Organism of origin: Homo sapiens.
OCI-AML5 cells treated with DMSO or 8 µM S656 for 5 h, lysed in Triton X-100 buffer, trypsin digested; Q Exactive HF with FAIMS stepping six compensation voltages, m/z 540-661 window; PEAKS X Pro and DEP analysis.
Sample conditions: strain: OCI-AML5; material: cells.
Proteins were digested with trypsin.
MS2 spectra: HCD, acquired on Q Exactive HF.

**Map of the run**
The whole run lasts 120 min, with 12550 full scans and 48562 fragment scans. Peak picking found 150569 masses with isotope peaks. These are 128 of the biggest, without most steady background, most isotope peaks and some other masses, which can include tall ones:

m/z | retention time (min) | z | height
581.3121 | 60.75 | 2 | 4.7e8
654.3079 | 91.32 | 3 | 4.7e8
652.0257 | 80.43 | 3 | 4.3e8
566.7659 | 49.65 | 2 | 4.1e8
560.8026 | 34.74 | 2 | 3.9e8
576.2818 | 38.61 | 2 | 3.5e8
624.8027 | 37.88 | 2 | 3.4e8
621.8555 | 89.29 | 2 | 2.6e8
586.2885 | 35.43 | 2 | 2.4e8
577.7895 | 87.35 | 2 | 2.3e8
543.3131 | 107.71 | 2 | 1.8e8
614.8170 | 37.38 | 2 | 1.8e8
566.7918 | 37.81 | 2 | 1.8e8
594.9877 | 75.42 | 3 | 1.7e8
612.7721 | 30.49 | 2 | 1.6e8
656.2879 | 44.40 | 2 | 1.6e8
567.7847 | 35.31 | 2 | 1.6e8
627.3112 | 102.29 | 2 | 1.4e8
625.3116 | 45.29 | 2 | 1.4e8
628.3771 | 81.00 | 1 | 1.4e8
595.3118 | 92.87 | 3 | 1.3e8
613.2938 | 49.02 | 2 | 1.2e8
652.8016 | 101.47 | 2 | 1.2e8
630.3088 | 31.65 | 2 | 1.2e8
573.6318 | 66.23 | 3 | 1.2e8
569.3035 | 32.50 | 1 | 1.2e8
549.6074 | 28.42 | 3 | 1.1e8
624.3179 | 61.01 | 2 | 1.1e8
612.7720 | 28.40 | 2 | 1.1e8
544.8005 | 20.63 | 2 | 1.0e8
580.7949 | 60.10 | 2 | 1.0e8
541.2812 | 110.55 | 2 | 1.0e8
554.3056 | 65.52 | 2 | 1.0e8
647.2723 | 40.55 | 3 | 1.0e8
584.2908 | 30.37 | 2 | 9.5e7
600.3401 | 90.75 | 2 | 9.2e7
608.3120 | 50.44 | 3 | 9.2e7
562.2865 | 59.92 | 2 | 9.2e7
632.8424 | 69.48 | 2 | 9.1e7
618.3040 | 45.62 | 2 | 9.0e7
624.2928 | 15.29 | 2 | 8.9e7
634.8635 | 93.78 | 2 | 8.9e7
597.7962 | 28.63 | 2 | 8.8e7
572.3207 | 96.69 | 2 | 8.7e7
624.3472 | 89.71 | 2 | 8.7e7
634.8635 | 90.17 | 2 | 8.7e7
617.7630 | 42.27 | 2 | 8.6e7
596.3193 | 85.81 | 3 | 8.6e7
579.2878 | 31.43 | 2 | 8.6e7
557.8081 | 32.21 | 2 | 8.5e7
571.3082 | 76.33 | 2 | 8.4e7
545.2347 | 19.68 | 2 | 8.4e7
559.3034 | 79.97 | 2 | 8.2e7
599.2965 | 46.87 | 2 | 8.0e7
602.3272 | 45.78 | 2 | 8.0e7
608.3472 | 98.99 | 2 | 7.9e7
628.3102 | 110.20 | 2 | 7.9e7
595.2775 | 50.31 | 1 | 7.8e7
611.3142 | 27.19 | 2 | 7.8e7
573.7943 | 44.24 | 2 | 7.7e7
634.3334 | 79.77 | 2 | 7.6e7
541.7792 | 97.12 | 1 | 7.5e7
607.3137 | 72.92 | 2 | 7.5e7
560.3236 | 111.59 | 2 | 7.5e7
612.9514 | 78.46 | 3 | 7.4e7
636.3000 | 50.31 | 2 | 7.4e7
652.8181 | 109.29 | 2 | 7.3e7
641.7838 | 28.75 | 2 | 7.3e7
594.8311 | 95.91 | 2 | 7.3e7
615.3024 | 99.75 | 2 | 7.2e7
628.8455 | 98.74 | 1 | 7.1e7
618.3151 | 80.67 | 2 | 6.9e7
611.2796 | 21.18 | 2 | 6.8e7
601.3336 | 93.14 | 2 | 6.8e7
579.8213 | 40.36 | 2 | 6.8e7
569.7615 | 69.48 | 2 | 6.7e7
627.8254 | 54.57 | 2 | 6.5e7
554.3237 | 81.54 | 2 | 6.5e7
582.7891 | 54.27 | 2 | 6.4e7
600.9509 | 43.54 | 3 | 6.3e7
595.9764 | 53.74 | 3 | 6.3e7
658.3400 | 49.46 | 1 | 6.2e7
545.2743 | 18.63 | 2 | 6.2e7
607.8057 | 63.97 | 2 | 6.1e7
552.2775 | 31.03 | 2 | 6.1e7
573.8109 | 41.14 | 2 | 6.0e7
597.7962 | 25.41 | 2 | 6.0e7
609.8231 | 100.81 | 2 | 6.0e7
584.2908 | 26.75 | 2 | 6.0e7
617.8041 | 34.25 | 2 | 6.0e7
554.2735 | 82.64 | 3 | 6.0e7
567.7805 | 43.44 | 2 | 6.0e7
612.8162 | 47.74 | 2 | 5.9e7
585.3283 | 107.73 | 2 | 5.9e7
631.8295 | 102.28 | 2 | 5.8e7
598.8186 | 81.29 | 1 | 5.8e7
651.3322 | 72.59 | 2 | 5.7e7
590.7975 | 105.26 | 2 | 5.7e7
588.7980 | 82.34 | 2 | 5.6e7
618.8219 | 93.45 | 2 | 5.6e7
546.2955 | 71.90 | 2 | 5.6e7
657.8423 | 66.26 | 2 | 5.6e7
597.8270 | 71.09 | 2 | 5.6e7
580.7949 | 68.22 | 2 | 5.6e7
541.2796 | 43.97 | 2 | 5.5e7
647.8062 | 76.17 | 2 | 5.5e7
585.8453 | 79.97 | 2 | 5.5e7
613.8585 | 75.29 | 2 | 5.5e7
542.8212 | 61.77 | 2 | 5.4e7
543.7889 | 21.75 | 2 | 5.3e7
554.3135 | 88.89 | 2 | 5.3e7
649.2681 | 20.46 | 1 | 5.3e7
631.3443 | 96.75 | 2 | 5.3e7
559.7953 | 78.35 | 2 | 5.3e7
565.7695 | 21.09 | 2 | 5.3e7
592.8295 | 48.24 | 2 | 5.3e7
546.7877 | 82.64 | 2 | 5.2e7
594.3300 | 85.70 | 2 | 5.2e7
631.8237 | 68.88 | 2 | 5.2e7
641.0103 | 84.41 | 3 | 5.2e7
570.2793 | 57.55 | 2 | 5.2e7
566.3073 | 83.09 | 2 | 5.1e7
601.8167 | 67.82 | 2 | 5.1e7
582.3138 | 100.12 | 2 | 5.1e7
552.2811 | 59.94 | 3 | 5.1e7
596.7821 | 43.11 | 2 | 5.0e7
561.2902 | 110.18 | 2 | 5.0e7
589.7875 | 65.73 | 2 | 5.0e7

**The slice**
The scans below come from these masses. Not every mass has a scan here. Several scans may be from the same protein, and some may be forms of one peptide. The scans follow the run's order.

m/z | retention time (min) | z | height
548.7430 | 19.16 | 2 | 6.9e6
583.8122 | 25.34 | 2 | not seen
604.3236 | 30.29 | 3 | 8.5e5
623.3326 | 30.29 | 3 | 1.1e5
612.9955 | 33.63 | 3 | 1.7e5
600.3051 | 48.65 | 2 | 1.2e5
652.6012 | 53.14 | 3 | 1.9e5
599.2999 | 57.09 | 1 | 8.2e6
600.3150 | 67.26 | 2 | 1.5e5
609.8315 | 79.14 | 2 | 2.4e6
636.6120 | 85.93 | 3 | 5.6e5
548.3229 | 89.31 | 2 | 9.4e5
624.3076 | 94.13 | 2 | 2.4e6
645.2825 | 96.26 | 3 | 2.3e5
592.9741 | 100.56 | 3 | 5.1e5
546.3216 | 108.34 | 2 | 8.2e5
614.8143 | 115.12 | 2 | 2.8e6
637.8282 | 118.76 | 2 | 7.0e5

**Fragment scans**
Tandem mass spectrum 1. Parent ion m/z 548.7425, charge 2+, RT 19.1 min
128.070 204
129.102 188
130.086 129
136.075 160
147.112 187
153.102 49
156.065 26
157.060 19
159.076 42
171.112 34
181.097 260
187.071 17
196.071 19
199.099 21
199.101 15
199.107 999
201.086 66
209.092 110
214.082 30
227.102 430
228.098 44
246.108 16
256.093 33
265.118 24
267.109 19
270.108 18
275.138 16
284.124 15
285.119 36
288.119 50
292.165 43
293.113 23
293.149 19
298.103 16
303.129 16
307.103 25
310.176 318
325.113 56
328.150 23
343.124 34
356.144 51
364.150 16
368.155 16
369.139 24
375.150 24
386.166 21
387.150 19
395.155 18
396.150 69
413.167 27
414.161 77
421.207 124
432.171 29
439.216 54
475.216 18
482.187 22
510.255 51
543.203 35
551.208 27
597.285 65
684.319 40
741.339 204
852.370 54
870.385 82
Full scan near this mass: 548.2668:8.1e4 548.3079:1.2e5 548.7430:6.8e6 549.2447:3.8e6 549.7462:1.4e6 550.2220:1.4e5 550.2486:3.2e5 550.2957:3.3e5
Fragment assignments:
mz,ion
147.112,y1 +K
310.176,y2 +Y
439.216,y3 +E
510.255,y4 +A
597.285,y5 +S
684.319,y6 +S
741.339,y7 +G
870.385,y8 +E
156.065,b1 +(+26.02)-E
227.102,b2 +A
356.144,b3 +E
413.167,b4 +G
129.102,y1-H2O
130.086,y1-NH3
292.165,y2-H2O
293.149,y2-NH3
421.207,y3-H2O
852.370,y8-H2O
209.092,b2-H2O
395.155,b4-H2O
482.187,b5-H2O
128.070,a1
199.107,a2
328.150,a3
159.076,int SA
187.071,int EG
201.086,int AE
228.098,int SSA-H2O
246.108,int SSA
265.118,int EY-CO
270.108,int SAE-H2O
288.119,int SAE
293.113,int EY
303.129,int GSSA
364.150,int AEY
375.150,int SSAE
136.075,immonium Y
Call: (+26.02)-EAEGSSAEYK [0.90]

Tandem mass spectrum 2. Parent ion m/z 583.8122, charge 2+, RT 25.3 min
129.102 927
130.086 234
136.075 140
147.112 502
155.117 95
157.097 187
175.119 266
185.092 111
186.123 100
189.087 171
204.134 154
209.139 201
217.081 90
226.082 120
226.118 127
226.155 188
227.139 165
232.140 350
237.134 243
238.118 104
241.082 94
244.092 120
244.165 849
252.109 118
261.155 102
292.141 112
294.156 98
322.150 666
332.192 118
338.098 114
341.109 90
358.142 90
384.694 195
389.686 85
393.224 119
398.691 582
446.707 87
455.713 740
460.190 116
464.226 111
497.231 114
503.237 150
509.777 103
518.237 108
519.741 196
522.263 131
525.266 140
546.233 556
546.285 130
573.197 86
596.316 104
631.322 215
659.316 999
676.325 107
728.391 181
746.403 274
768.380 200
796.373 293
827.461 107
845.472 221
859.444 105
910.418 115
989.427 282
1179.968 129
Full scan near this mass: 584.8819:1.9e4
Fragment assignments:
mz,ion
147.112,y1 +K
244.165,y2 +P
546.285,y6
746.403,y8 +TV
845.472,y9 +V
185.092,b2 +(+26.02)-SA
322.150,b3 +H
522.263,b5 +VT
129.102,y1-H2O
130.086,y1-NH3
226.155,y2-H2O
227.139,y2-NH3
728.391,y8-H2O
827.461,y9-H2O
157.097,a2
294.156,a3
Call: (+26.02)-SAHVTVSGGTPK [0.90]

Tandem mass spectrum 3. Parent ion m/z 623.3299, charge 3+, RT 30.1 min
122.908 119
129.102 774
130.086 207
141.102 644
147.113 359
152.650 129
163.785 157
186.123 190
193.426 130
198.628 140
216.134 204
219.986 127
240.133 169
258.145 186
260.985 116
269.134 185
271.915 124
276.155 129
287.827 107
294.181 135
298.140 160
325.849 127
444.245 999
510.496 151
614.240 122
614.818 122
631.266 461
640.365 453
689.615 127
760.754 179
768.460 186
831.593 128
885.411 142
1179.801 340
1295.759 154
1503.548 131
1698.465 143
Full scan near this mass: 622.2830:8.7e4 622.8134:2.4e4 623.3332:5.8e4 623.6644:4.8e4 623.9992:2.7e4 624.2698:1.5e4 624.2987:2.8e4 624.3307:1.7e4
Fragment assignments:
mz,ion
147.113,y1 +K
276.155,y2 +E
444.245,y4 +PA
640.365,y6 +PV
768.460,y7 +K
186.123,b1 +(+57.02)-K
631.266,b6
129.102,y1-H2O
130.086,y1-NH3
258.145,y2-H2O
298.140,b2-NH3
614.240,b6-NH3
216.134,int SK
294.181,int PVP
Call: (+57.02)-KEGSDGPLATSKPVPAEK [0.40]

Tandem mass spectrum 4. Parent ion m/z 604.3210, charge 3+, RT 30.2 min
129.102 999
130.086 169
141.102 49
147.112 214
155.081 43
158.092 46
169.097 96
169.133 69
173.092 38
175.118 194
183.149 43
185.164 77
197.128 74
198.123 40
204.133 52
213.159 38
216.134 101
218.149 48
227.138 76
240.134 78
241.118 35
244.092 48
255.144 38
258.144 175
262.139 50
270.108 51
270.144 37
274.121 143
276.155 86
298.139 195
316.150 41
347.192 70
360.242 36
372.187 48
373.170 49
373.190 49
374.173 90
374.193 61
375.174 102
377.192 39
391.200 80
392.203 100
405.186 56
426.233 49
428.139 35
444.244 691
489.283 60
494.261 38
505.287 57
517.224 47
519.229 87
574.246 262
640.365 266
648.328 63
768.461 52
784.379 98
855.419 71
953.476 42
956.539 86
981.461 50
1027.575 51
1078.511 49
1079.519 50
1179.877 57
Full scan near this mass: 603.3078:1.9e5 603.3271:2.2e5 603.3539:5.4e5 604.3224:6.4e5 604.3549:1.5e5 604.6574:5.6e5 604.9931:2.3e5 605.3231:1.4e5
Fragment assignments:
mz,ion
147.112,y1 +K
276.155,y2 +E
347.192,y3 +A
444.244,y4 +P
640.365,y6 +PV
768.461,y7 +K
956.539,y9 +TS
1027.575,y10 +A
258.144,b2 +KE
517.224,b5 +GSD
574.246,b6 +G
784.379,b8 +PL
855.419,b9 +A
129.102,y1-H2O
130.086,y1-NH3
426.233,y4-H2O
505.287,y10-H2O++
240.134,b2-H2O
241.118,b2-NH3
298.139,b3-NH3
141.102,int PA-CO
155.081,int GP
169.097,int PA
169.133,int PV-CO
173.092,int AT
197.128,int PV
198.123,int SK-H2O
216.134,int SK
270.108,int DGP
494.261,int PVPAE
Call: KEGSDGPLATSKPVPAEK [0.99]

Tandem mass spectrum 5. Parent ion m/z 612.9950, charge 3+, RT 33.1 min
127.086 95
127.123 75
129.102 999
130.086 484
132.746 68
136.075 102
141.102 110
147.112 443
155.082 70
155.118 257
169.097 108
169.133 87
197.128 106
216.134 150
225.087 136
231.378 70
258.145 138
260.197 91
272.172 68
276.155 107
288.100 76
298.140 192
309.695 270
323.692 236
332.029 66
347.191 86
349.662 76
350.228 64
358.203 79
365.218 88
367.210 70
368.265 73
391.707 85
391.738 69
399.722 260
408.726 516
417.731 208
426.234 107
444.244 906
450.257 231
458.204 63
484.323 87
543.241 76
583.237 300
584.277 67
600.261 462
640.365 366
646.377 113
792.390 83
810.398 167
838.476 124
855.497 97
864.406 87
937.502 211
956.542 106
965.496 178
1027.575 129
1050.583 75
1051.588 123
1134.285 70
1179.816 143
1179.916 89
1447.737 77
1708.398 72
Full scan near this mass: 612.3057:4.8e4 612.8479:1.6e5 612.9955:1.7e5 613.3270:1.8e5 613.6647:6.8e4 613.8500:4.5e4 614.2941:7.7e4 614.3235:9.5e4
Compared with scan 4, the neutral mass is about 26.02 Da heavier. Shared peaks include that scan's y1, y2, y3, y4, y6, y9 and y10. Moved by the same mass: scan 4's b5 to 543.241, b6 to 600.261, b8 to 810.398.
Fragment assignments:
mz,ion
147.112,y1 +K
276.155,y2 +E
347.191,y3 +A
444.244,y4 +P
640.365,y6 +PV
855.497,y8 +SK
956.542,y9 +T
1027.575,y10 +A
155.118,b1 +(+26.02)-K
543.241,b5
600.261,b6 +G
810.398,b8 +PL
129.102,y1-H2O
130.086,y1-NH3
258.145,y2-H2O
426.234,y4-H2O
583.237,b6-NH3
792.390,b8-H2O
864.406,b9-NH3
127.123,a1
127.086,int GP-CO
141.102,int PA-CO
155.082,int GP
169.097,int PA
169.133,int PV-CO
197.128,int PV
216.134,int SK
298.140,int PAE
365.218,int PVPA
Call: (+26.02)-KEGSDGPLATSKPVPAEK [0.90]

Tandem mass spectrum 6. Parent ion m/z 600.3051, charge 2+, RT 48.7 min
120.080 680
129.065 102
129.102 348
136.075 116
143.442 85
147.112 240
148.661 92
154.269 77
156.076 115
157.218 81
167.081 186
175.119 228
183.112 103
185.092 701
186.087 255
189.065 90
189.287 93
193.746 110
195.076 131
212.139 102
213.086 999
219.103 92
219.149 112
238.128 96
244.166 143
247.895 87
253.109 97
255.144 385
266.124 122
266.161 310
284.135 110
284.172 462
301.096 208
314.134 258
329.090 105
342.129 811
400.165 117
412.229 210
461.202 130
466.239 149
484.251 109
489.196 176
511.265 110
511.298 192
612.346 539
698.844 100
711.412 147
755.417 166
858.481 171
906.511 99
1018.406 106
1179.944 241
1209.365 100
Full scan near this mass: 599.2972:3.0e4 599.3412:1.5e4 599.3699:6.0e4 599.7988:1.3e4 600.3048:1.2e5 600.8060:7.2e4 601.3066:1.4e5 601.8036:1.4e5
Fragment assignments:
mz,ion
147.112,y1 +K
284.172,y2 +H
412.229,y4 +GA
511.298,y5 +V
612.346,y6 +T
711.412,y7 +V
858.481,y8 +F
213.086,b2 +(+26.02)-EG
342.129,b3 +E
489.196,b4 +F
129.102,y1-H2O
266.161,y2-H2O
195.076,b2-H2O
185.092,a2
314.134,a3
461.202,a4
129.065,int GA
266.124,int GAH
120.080,immonium F
Call: (+26.02)-EGEFVTVGAHK [0.90]

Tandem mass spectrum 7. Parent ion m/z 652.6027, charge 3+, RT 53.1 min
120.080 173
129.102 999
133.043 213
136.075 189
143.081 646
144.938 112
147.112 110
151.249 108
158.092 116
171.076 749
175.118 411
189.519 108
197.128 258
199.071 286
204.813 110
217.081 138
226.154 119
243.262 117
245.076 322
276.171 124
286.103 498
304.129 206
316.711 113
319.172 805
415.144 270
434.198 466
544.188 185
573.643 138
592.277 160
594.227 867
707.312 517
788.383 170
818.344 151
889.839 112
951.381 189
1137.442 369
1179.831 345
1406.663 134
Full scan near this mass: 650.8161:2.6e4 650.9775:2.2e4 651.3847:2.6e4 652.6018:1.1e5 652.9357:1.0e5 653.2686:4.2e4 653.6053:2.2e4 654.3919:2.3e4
Fragment assignments:
mz,ion
175.118,y1 +R
319.172,y3 +SG
434.198,y4 +D
594.227,y5 +C(+57.02)
707.312,y6 +L
951.381,y8 +DE
1137.442,y10 +GE
171.076,b2 +(+26.02)-SG
286.103,b3 +D
415.144,b4 +E
544.188,b5 +E
158.092,y1-NH3
818.344,y7-H2O
143.081,a2
217.081,int DE-CO
245.076,int DE
276.171,int FK
120.080,immonium F
133.043,immonium C(cam)
Call: (+26.02)-SGDEEFKGEDELC(+57.02)DSGR [0.90]

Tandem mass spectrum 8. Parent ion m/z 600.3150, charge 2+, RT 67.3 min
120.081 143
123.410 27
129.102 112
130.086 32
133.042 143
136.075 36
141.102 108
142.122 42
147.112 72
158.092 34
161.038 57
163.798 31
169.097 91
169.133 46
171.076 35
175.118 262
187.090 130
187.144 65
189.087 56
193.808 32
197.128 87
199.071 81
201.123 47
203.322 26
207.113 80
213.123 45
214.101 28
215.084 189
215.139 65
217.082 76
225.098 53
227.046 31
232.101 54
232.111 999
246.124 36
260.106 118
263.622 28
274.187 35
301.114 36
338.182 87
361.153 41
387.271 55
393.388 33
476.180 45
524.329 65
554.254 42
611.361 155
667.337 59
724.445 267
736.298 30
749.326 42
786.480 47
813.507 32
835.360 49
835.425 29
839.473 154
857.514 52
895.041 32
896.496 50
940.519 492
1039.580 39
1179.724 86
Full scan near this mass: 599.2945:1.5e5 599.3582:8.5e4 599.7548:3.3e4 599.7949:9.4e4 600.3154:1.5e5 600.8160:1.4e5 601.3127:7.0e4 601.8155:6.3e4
Fragment assignments:
mz,ion
175.118,y1 +R
274.187,y2 +V
387.271,y3 +L
524.329,y4 +H
611.361,y5 +S
724.445,y6 +I
839.473,y7 +D
940.519,y8 +T
1039.580,y9 +V
260.106,b2 +C(+57.02)V
361.153,b3 +T
476.180,b4 +D
158.092,y1-NH3
133.042,a1
232.111,a2
189.087,int TD-CO
199.071,int TD-H2O
201.123,int VT
217.082,int TD
225.098,int SH
338.182,int ISH
Call: C(+57.02)VTDISHLVR [0.99]

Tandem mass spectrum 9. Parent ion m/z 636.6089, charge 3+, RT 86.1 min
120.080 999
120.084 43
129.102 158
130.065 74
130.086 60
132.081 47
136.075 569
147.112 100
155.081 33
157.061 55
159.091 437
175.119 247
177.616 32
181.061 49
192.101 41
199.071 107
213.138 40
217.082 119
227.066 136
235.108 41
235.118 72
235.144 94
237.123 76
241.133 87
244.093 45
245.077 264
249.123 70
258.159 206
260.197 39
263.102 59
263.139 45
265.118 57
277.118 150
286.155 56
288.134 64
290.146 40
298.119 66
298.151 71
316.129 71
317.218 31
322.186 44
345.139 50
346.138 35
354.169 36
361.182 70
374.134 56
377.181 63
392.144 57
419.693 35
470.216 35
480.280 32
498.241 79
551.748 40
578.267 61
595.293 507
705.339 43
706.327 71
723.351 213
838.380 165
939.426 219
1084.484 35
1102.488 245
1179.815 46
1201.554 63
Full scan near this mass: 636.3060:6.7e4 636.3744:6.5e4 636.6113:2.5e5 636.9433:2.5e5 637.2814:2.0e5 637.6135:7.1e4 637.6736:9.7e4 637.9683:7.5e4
Fragment assignments:
mz,ion
175.119,y1 +R
290.146,y2 +D
361.182,y3 +A
498.241,y4 +H
595.293,y5 +P
298.151,y5++
723.351,y6 +Q
838.380,y7 +D
419.693,y7++
939.426,y8 +T
470.216,y8++
1102.488,y9 +Y
551.748,y9++
1201.554,y10 +V
245.077,b2 +ED
392.144,b3 +F
578.267,y5-NH3
705.339,y6-H2O
706.327,y6-NH3
1084.484,y9-H2O
227.066,b2-H2O
374.134,b3-H2O
217.082,a2
235.108,int DF-CO
235.118,int PH
235.144,int VY-CO
237.123,int YT-CO
244.093,int DQ
249.123,int FE-CO
258.159,int WV-CO
263.102,int DF
263.139,int VY
265.118,int YT
277.118,int FE
286.155,int WV
288.134,int EW-CO
298.119,int EW-H2O
316.129,int EW
345.139,int TDQ
120.080,immonium F
136.075,immonium Y
159.091,immonium W
Call: EDFEWVYTDQPHADR [0.99]

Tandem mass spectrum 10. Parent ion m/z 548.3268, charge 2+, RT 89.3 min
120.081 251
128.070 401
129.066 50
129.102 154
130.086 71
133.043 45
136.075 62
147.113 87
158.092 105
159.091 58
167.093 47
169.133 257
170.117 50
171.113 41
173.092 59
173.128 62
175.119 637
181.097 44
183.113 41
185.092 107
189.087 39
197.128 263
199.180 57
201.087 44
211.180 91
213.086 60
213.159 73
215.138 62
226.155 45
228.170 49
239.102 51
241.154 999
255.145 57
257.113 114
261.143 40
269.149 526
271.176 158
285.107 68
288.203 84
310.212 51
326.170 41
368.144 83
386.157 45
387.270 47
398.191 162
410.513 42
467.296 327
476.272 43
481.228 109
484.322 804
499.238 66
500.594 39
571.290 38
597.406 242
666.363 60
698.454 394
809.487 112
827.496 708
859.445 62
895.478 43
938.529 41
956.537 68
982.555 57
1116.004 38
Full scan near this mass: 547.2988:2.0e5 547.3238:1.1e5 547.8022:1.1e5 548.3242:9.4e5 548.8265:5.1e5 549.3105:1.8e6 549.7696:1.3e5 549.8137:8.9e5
Fragment assignments:
mz,ion
175.119,y1 +R
288.203,y2 +I
387.270,y3 +V
484.322,y4 +P
597.406,y5 +L
698.454,y6 +T
827.496,y7 +E
956.537,y8 +E
269.149,b2 +(+26.02)-LE
398.191,b3 +E
499.238,b4 +T
158.092,y1-NH3
271.176,y2-NH3
467.296,y4-NH3
809.487,y7-H2O
938.529,y8-H2O
481.228,b4-H2O
241.154,a2
169.133,int PV-CO
197.128,int PV
213.159,int VI
215.138,int TL
310.212,int LPV
Call: (+26.02)-LEETLPVIR [0.85]

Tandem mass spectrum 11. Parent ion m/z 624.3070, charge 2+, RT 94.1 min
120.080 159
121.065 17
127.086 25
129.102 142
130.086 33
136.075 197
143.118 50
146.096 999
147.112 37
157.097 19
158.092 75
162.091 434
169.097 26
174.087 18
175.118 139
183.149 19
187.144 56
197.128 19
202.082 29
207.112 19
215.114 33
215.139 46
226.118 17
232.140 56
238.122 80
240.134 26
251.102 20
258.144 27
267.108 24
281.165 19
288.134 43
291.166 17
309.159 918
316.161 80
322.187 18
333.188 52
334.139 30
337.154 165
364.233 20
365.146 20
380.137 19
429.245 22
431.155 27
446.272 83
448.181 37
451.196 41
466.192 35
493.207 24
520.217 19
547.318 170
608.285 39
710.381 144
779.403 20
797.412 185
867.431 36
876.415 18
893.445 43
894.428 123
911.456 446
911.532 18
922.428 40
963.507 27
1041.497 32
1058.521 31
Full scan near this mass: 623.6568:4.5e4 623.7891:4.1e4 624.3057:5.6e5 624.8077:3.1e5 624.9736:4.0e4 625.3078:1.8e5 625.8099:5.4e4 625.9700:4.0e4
Fragment assignments:
mz,ion
175.118,y1 +R
232.140,y2 +G
333.188,y3 +T
446.272,y4 +L
547.318,y5 +T
710.381,y6 +Y
797.412,y7 +S
911.456,y8 +N
1058.521,y9 +F
337.154,b2 +(+26.02)-YF
451.196,b3 +N
158.092,y1-NH3
215.114,y2-NH3
316.161,y3-NH3
429.245,y4-NH3
779.403,y7-H2O
893.445,y8-H2O
894.428,y8-NH3
1041.497,y9-NH3
520.217,b4-H2O
162.091,a1
309.159,a2
174.087,int NS-CO
187.144,int TL-CO
197.128,int TL-H2O
202.082,int NS
215.139,int TL
251.102,int SY
365.146,int NSY
466.192,int NSYT
120.080,immonium F
136.075,immonium Y
Call: (+26.02)-YFNSYTLTGR [0.85]

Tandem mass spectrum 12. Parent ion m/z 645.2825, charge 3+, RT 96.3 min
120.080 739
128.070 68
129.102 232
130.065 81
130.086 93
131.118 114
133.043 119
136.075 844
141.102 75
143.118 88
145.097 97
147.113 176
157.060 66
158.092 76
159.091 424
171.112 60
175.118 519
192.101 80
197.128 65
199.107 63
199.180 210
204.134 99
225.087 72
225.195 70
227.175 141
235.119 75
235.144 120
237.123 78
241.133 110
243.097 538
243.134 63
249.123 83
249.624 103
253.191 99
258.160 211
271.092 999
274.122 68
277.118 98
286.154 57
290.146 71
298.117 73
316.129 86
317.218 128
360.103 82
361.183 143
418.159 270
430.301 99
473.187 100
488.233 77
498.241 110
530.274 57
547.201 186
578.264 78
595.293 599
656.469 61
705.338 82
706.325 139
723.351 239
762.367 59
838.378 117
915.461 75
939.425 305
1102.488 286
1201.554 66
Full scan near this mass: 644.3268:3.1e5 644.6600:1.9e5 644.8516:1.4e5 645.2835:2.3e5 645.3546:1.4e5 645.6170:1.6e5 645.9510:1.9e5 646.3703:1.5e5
Against scan 9, the neutral mass is about 26.02 Da heavier. Shared peaks include that scan's y3, y4, y5, y6, y7, y8, y9 and y10. Shifted by that mass: that scan's b2 to 271.092, b3 to 418.159.
Fragment assignments:
mz,ion
175.118,y1 +R
290.146,y2 +D
361.183,y3 +A
498.241,y4 +H
249.624,y4++
595.293,y5 +P
723.351,y6 +Q
838.378,y7 +D
939.425,y8 +T
1102.488,y9 +Y
1201.554,y10 +V
271.092,b2 +(+26.02)-ED
418.159,b3 +F
547.201,b4 +E
158.092,y1-NH3
578.264,y5-NH3
705.338,y6-H2O
706.325,y6-NH3
128.070,a1
243.097,a2
235.119,int PH
249.123,int FE-CO
258.160,int WV-CO
277.118,int FE
286.154,int WV
298.117,int EW-H2O
316.129,int EW
120.080,immonium F
136.075,immonium Y
159.091,immonium W
Call: (+26.02)-EDFEWVYTDQPHADR [0.90]

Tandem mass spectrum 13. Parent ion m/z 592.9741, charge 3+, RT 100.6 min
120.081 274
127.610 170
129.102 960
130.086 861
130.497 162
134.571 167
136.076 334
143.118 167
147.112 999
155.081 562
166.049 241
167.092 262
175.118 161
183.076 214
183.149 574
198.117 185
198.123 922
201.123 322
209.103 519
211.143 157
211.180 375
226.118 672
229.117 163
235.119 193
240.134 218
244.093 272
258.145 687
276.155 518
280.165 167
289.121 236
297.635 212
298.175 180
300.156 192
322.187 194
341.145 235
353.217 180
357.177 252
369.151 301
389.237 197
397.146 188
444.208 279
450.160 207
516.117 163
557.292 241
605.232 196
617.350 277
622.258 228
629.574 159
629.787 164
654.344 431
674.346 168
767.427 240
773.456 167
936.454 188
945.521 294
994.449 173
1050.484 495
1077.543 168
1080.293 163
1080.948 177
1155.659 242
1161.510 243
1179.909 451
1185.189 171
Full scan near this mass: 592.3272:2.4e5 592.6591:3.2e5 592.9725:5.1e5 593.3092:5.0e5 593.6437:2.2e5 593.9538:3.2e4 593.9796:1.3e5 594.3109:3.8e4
Fragment assignments:
mz,ion
147.112,y1 +K
276.155,y2 +E
389.237,y3 +I
617.350,y5 +DL
945.521,y8 +SLQ
1155.659,y10 +PL
226.118,b2 +(+26.02)-AQ
341.145,b3 +D
622.258,b6 +GSH
129.102,y1-H2O
130.086,y1-NH3
258.145,y2-H2O
605.232,b6-NH3
629.787,b12-NH3++
198.123,a2
280.165,int PLS-H2O
298.175,int PLS
357.177,int LQD
397.146,int DGSH
444.208,int SLQD
654.344,int PLSLQD
Call: (+26.02)-AQDGSHPLSLQDLIEK [0.90]

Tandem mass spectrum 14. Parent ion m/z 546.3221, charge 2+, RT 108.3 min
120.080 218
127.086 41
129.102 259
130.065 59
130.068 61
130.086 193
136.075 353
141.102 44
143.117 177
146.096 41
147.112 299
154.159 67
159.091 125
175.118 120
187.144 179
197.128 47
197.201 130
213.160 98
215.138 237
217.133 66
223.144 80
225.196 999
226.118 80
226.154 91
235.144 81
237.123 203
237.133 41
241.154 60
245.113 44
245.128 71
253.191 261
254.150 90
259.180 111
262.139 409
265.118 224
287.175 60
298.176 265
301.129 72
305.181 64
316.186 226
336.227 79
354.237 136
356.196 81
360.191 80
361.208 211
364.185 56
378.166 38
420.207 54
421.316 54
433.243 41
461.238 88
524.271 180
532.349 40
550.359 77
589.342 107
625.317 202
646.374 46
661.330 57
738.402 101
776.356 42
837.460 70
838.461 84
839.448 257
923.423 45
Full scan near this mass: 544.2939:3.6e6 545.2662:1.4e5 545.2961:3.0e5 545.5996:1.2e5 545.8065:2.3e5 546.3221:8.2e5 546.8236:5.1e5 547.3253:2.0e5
Fragment assignments:
mz,ion
147.112,y1 +K
262.139,y2 +D
361.208,y3 +V
524.271,y4 +Y
625.317,y5 +T
738.402,y6 +L
839.448,y7 +T
253.191,b2 +(+26.02)-IL
354.237,b3 +T
129.102,y1-H2O
130.086,y1-NH3
245.113,y2-NH3
336.227,b3-H2O
550.359,b5-H2O
225.196,a2
187.144,int LT-CO
197.128,int LT-H2O
215.138,int LT
237.123,int TY-CO
265.118,int TY
298.176,int TLT-H2O
316.186,int TLT
364.185,int TYV
378.166,int YVD
136.075,immonium Y
Call: (+26.02)-ILTLTYVDK [0.85]

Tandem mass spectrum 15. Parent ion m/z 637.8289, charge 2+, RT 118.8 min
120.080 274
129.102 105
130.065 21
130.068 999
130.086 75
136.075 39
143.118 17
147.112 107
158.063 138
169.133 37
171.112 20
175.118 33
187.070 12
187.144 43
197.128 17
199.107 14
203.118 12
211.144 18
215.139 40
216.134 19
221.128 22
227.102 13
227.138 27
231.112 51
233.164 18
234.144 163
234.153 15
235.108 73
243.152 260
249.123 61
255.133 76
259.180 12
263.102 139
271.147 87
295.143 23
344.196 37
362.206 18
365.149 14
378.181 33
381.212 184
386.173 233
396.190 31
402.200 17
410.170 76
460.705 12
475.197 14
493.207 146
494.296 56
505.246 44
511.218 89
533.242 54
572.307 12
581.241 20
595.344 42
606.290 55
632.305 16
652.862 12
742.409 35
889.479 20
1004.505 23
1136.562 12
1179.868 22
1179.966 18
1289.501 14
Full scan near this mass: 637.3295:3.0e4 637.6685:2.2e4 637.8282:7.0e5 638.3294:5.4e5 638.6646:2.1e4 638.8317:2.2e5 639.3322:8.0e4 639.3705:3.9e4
Fragment assignments:
mz,ion
147.112,y1 +K
234.144,y2 +S
381.212,y3 +F
494.296,y4 +I
595.344,y5 +T
742.409,y6 +F
889.479,y7 +F
1004.505,y8 +D
158.063,b1 +(+26.02)-M
271.147,b2 +L
386.173,b3 +D
533.242,b4 +F
129.102,y1-H2O
130.086,y1-NH3
216.134,y2-H2O
130.068,a1
243.152,a2
505.246,a4
187.144,int TI-CO
197.128,int TI-H2O
215.139,int TI
221.128,int FT-CO
231.112,int FT-H2O
235.108,int FS
249.123,int FT
263.102,int DF
295.143,int FF
344.196,int FTI-H2O
362.206,int FTI
378.181,int FFT-H2O
396.190,int FFT
410.170,int DFF
511.218,int DFFT
120.080,immonium F
Call: (+26.02)-MLDFFTIFSK [0.90]

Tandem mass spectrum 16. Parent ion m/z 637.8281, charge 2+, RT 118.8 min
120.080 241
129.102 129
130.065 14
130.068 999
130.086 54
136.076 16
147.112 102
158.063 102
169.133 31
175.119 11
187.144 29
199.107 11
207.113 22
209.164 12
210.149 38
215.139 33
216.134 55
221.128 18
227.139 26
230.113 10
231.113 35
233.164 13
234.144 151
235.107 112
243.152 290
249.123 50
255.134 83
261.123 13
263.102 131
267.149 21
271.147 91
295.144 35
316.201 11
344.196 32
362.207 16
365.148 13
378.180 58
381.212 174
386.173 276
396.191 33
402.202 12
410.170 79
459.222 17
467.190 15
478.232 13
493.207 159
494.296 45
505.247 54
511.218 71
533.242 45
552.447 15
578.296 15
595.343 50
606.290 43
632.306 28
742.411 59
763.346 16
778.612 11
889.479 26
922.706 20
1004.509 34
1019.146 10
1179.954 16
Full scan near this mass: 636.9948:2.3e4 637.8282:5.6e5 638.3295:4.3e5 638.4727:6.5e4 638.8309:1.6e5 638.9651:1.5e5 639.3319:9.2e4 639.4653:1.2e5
Same precursor as scan 15 and at about the same time. The peaks in common include that scan's y1, y2, y3, y4, y5, y6, y7 and y8.
Fragment assignments:
mz,ion
147.112,y1 +K
234.144,y2 +S
381.212,y3 +F
494.296,y4 +I
595.343,y5 +T
742.411,y6 +F
889.479,y7 +F
1004.509,y8 +D
158.063,b1 +(+26.02)-M
271.147,b2 +L
386.173,b3 +D
533.242,b4 +F
129.102,y1-H2O
130.086,y1-NH3
216.134,y2-H2O
763.346,b6-H2O
130.068,a1
243.152,a2
505.247,a4
187.144,int TI-CO
207.113,int FS-CO
215.139,int TI
221.128,int FT-CO
231.113,int FT-H2O
235.107,int FS
249.123,int FT
263.102,int DF
267.149,int FF-CO
295.144,int FF
344.196,int FTI-H2O
362.207,int FTI
378.180,int FFT-H2O
396.191,int FFT
410.170,int DFF
511.218,int DFFT
120.080,immonium F
Call: (+26.02)-MLDFFTIFSK [0.90]

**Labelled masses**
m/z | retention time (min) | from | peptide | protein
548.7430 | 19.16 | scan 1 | (+26.02)-EAEGSSAEYK | NASP
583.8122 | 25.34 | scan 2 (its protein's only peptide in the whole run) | (+26.02)-SAHVTVSGGTPK | NUSAP1 (rests on one peptide)
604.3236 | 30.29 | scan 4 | KEGSDGPLATSKPVPAEK | SRPRA
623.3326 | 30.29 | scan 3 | (+57.02)-KEGSDGPLATSKPVPAEK (only a guess) | SRPRA, if the peptide is right
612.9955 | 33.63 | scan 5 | (+26.02)-KEGSDGPLATSKPVPAEK | SRPRA
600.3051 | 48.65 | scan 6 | (+26.02)-EGEFVTVGAHK | KIF13B
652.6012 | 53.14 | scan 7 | (+26.02)-SGDEEFKGEDELC(+57.02)DSGR | AKAP8
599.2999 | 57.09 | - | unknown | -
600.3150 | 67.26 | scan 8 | C(+57.02)VTDISHLVR | NASP
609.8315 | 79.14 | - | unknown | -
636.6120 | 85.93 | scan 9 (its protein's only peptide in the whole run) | EDFEWVYTDQPHADR | DEGS1 (rests on one peptide)
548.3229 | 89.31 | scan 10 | (+26.02)-LEETLPVIR | GET3
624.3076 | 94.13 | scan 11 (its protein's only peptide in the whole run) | (+26.02)-YFNSYTLTGR | ATP5MK (rests on one peptide)
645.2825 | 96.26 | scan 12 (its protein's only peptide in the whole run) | (+26.02)-EDFEWVYTDQPHADR | DEGS1 (rests on one peptide)
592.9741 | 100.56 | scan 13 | (+26.02)-AQDGSHPLSLQDLIEK | SEC31A
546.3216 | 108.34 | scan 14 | (+26.02)-ILTLTYVDK | SRPRA
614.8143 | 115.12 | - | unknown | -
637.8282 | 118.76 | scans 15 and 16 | (+26.02)-MLDFFTIFSK | SRPRA

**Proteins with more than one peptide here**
- Scans 1 and 8: 2 peptides of Nuclear autoantigenic sperm protein (NASP, P49321). These scans cover residues 627-636 and 708-717 of its 788 residues.
- Scans 4, 5, 14, 15 and 16: 3 peptides of Signal recognition particle receptor subunit alpha (SRPRA, P08240). These scans cover residues 1-10, 73-81 and 174-191 of its 638 residues. Scan 3 may belong here too.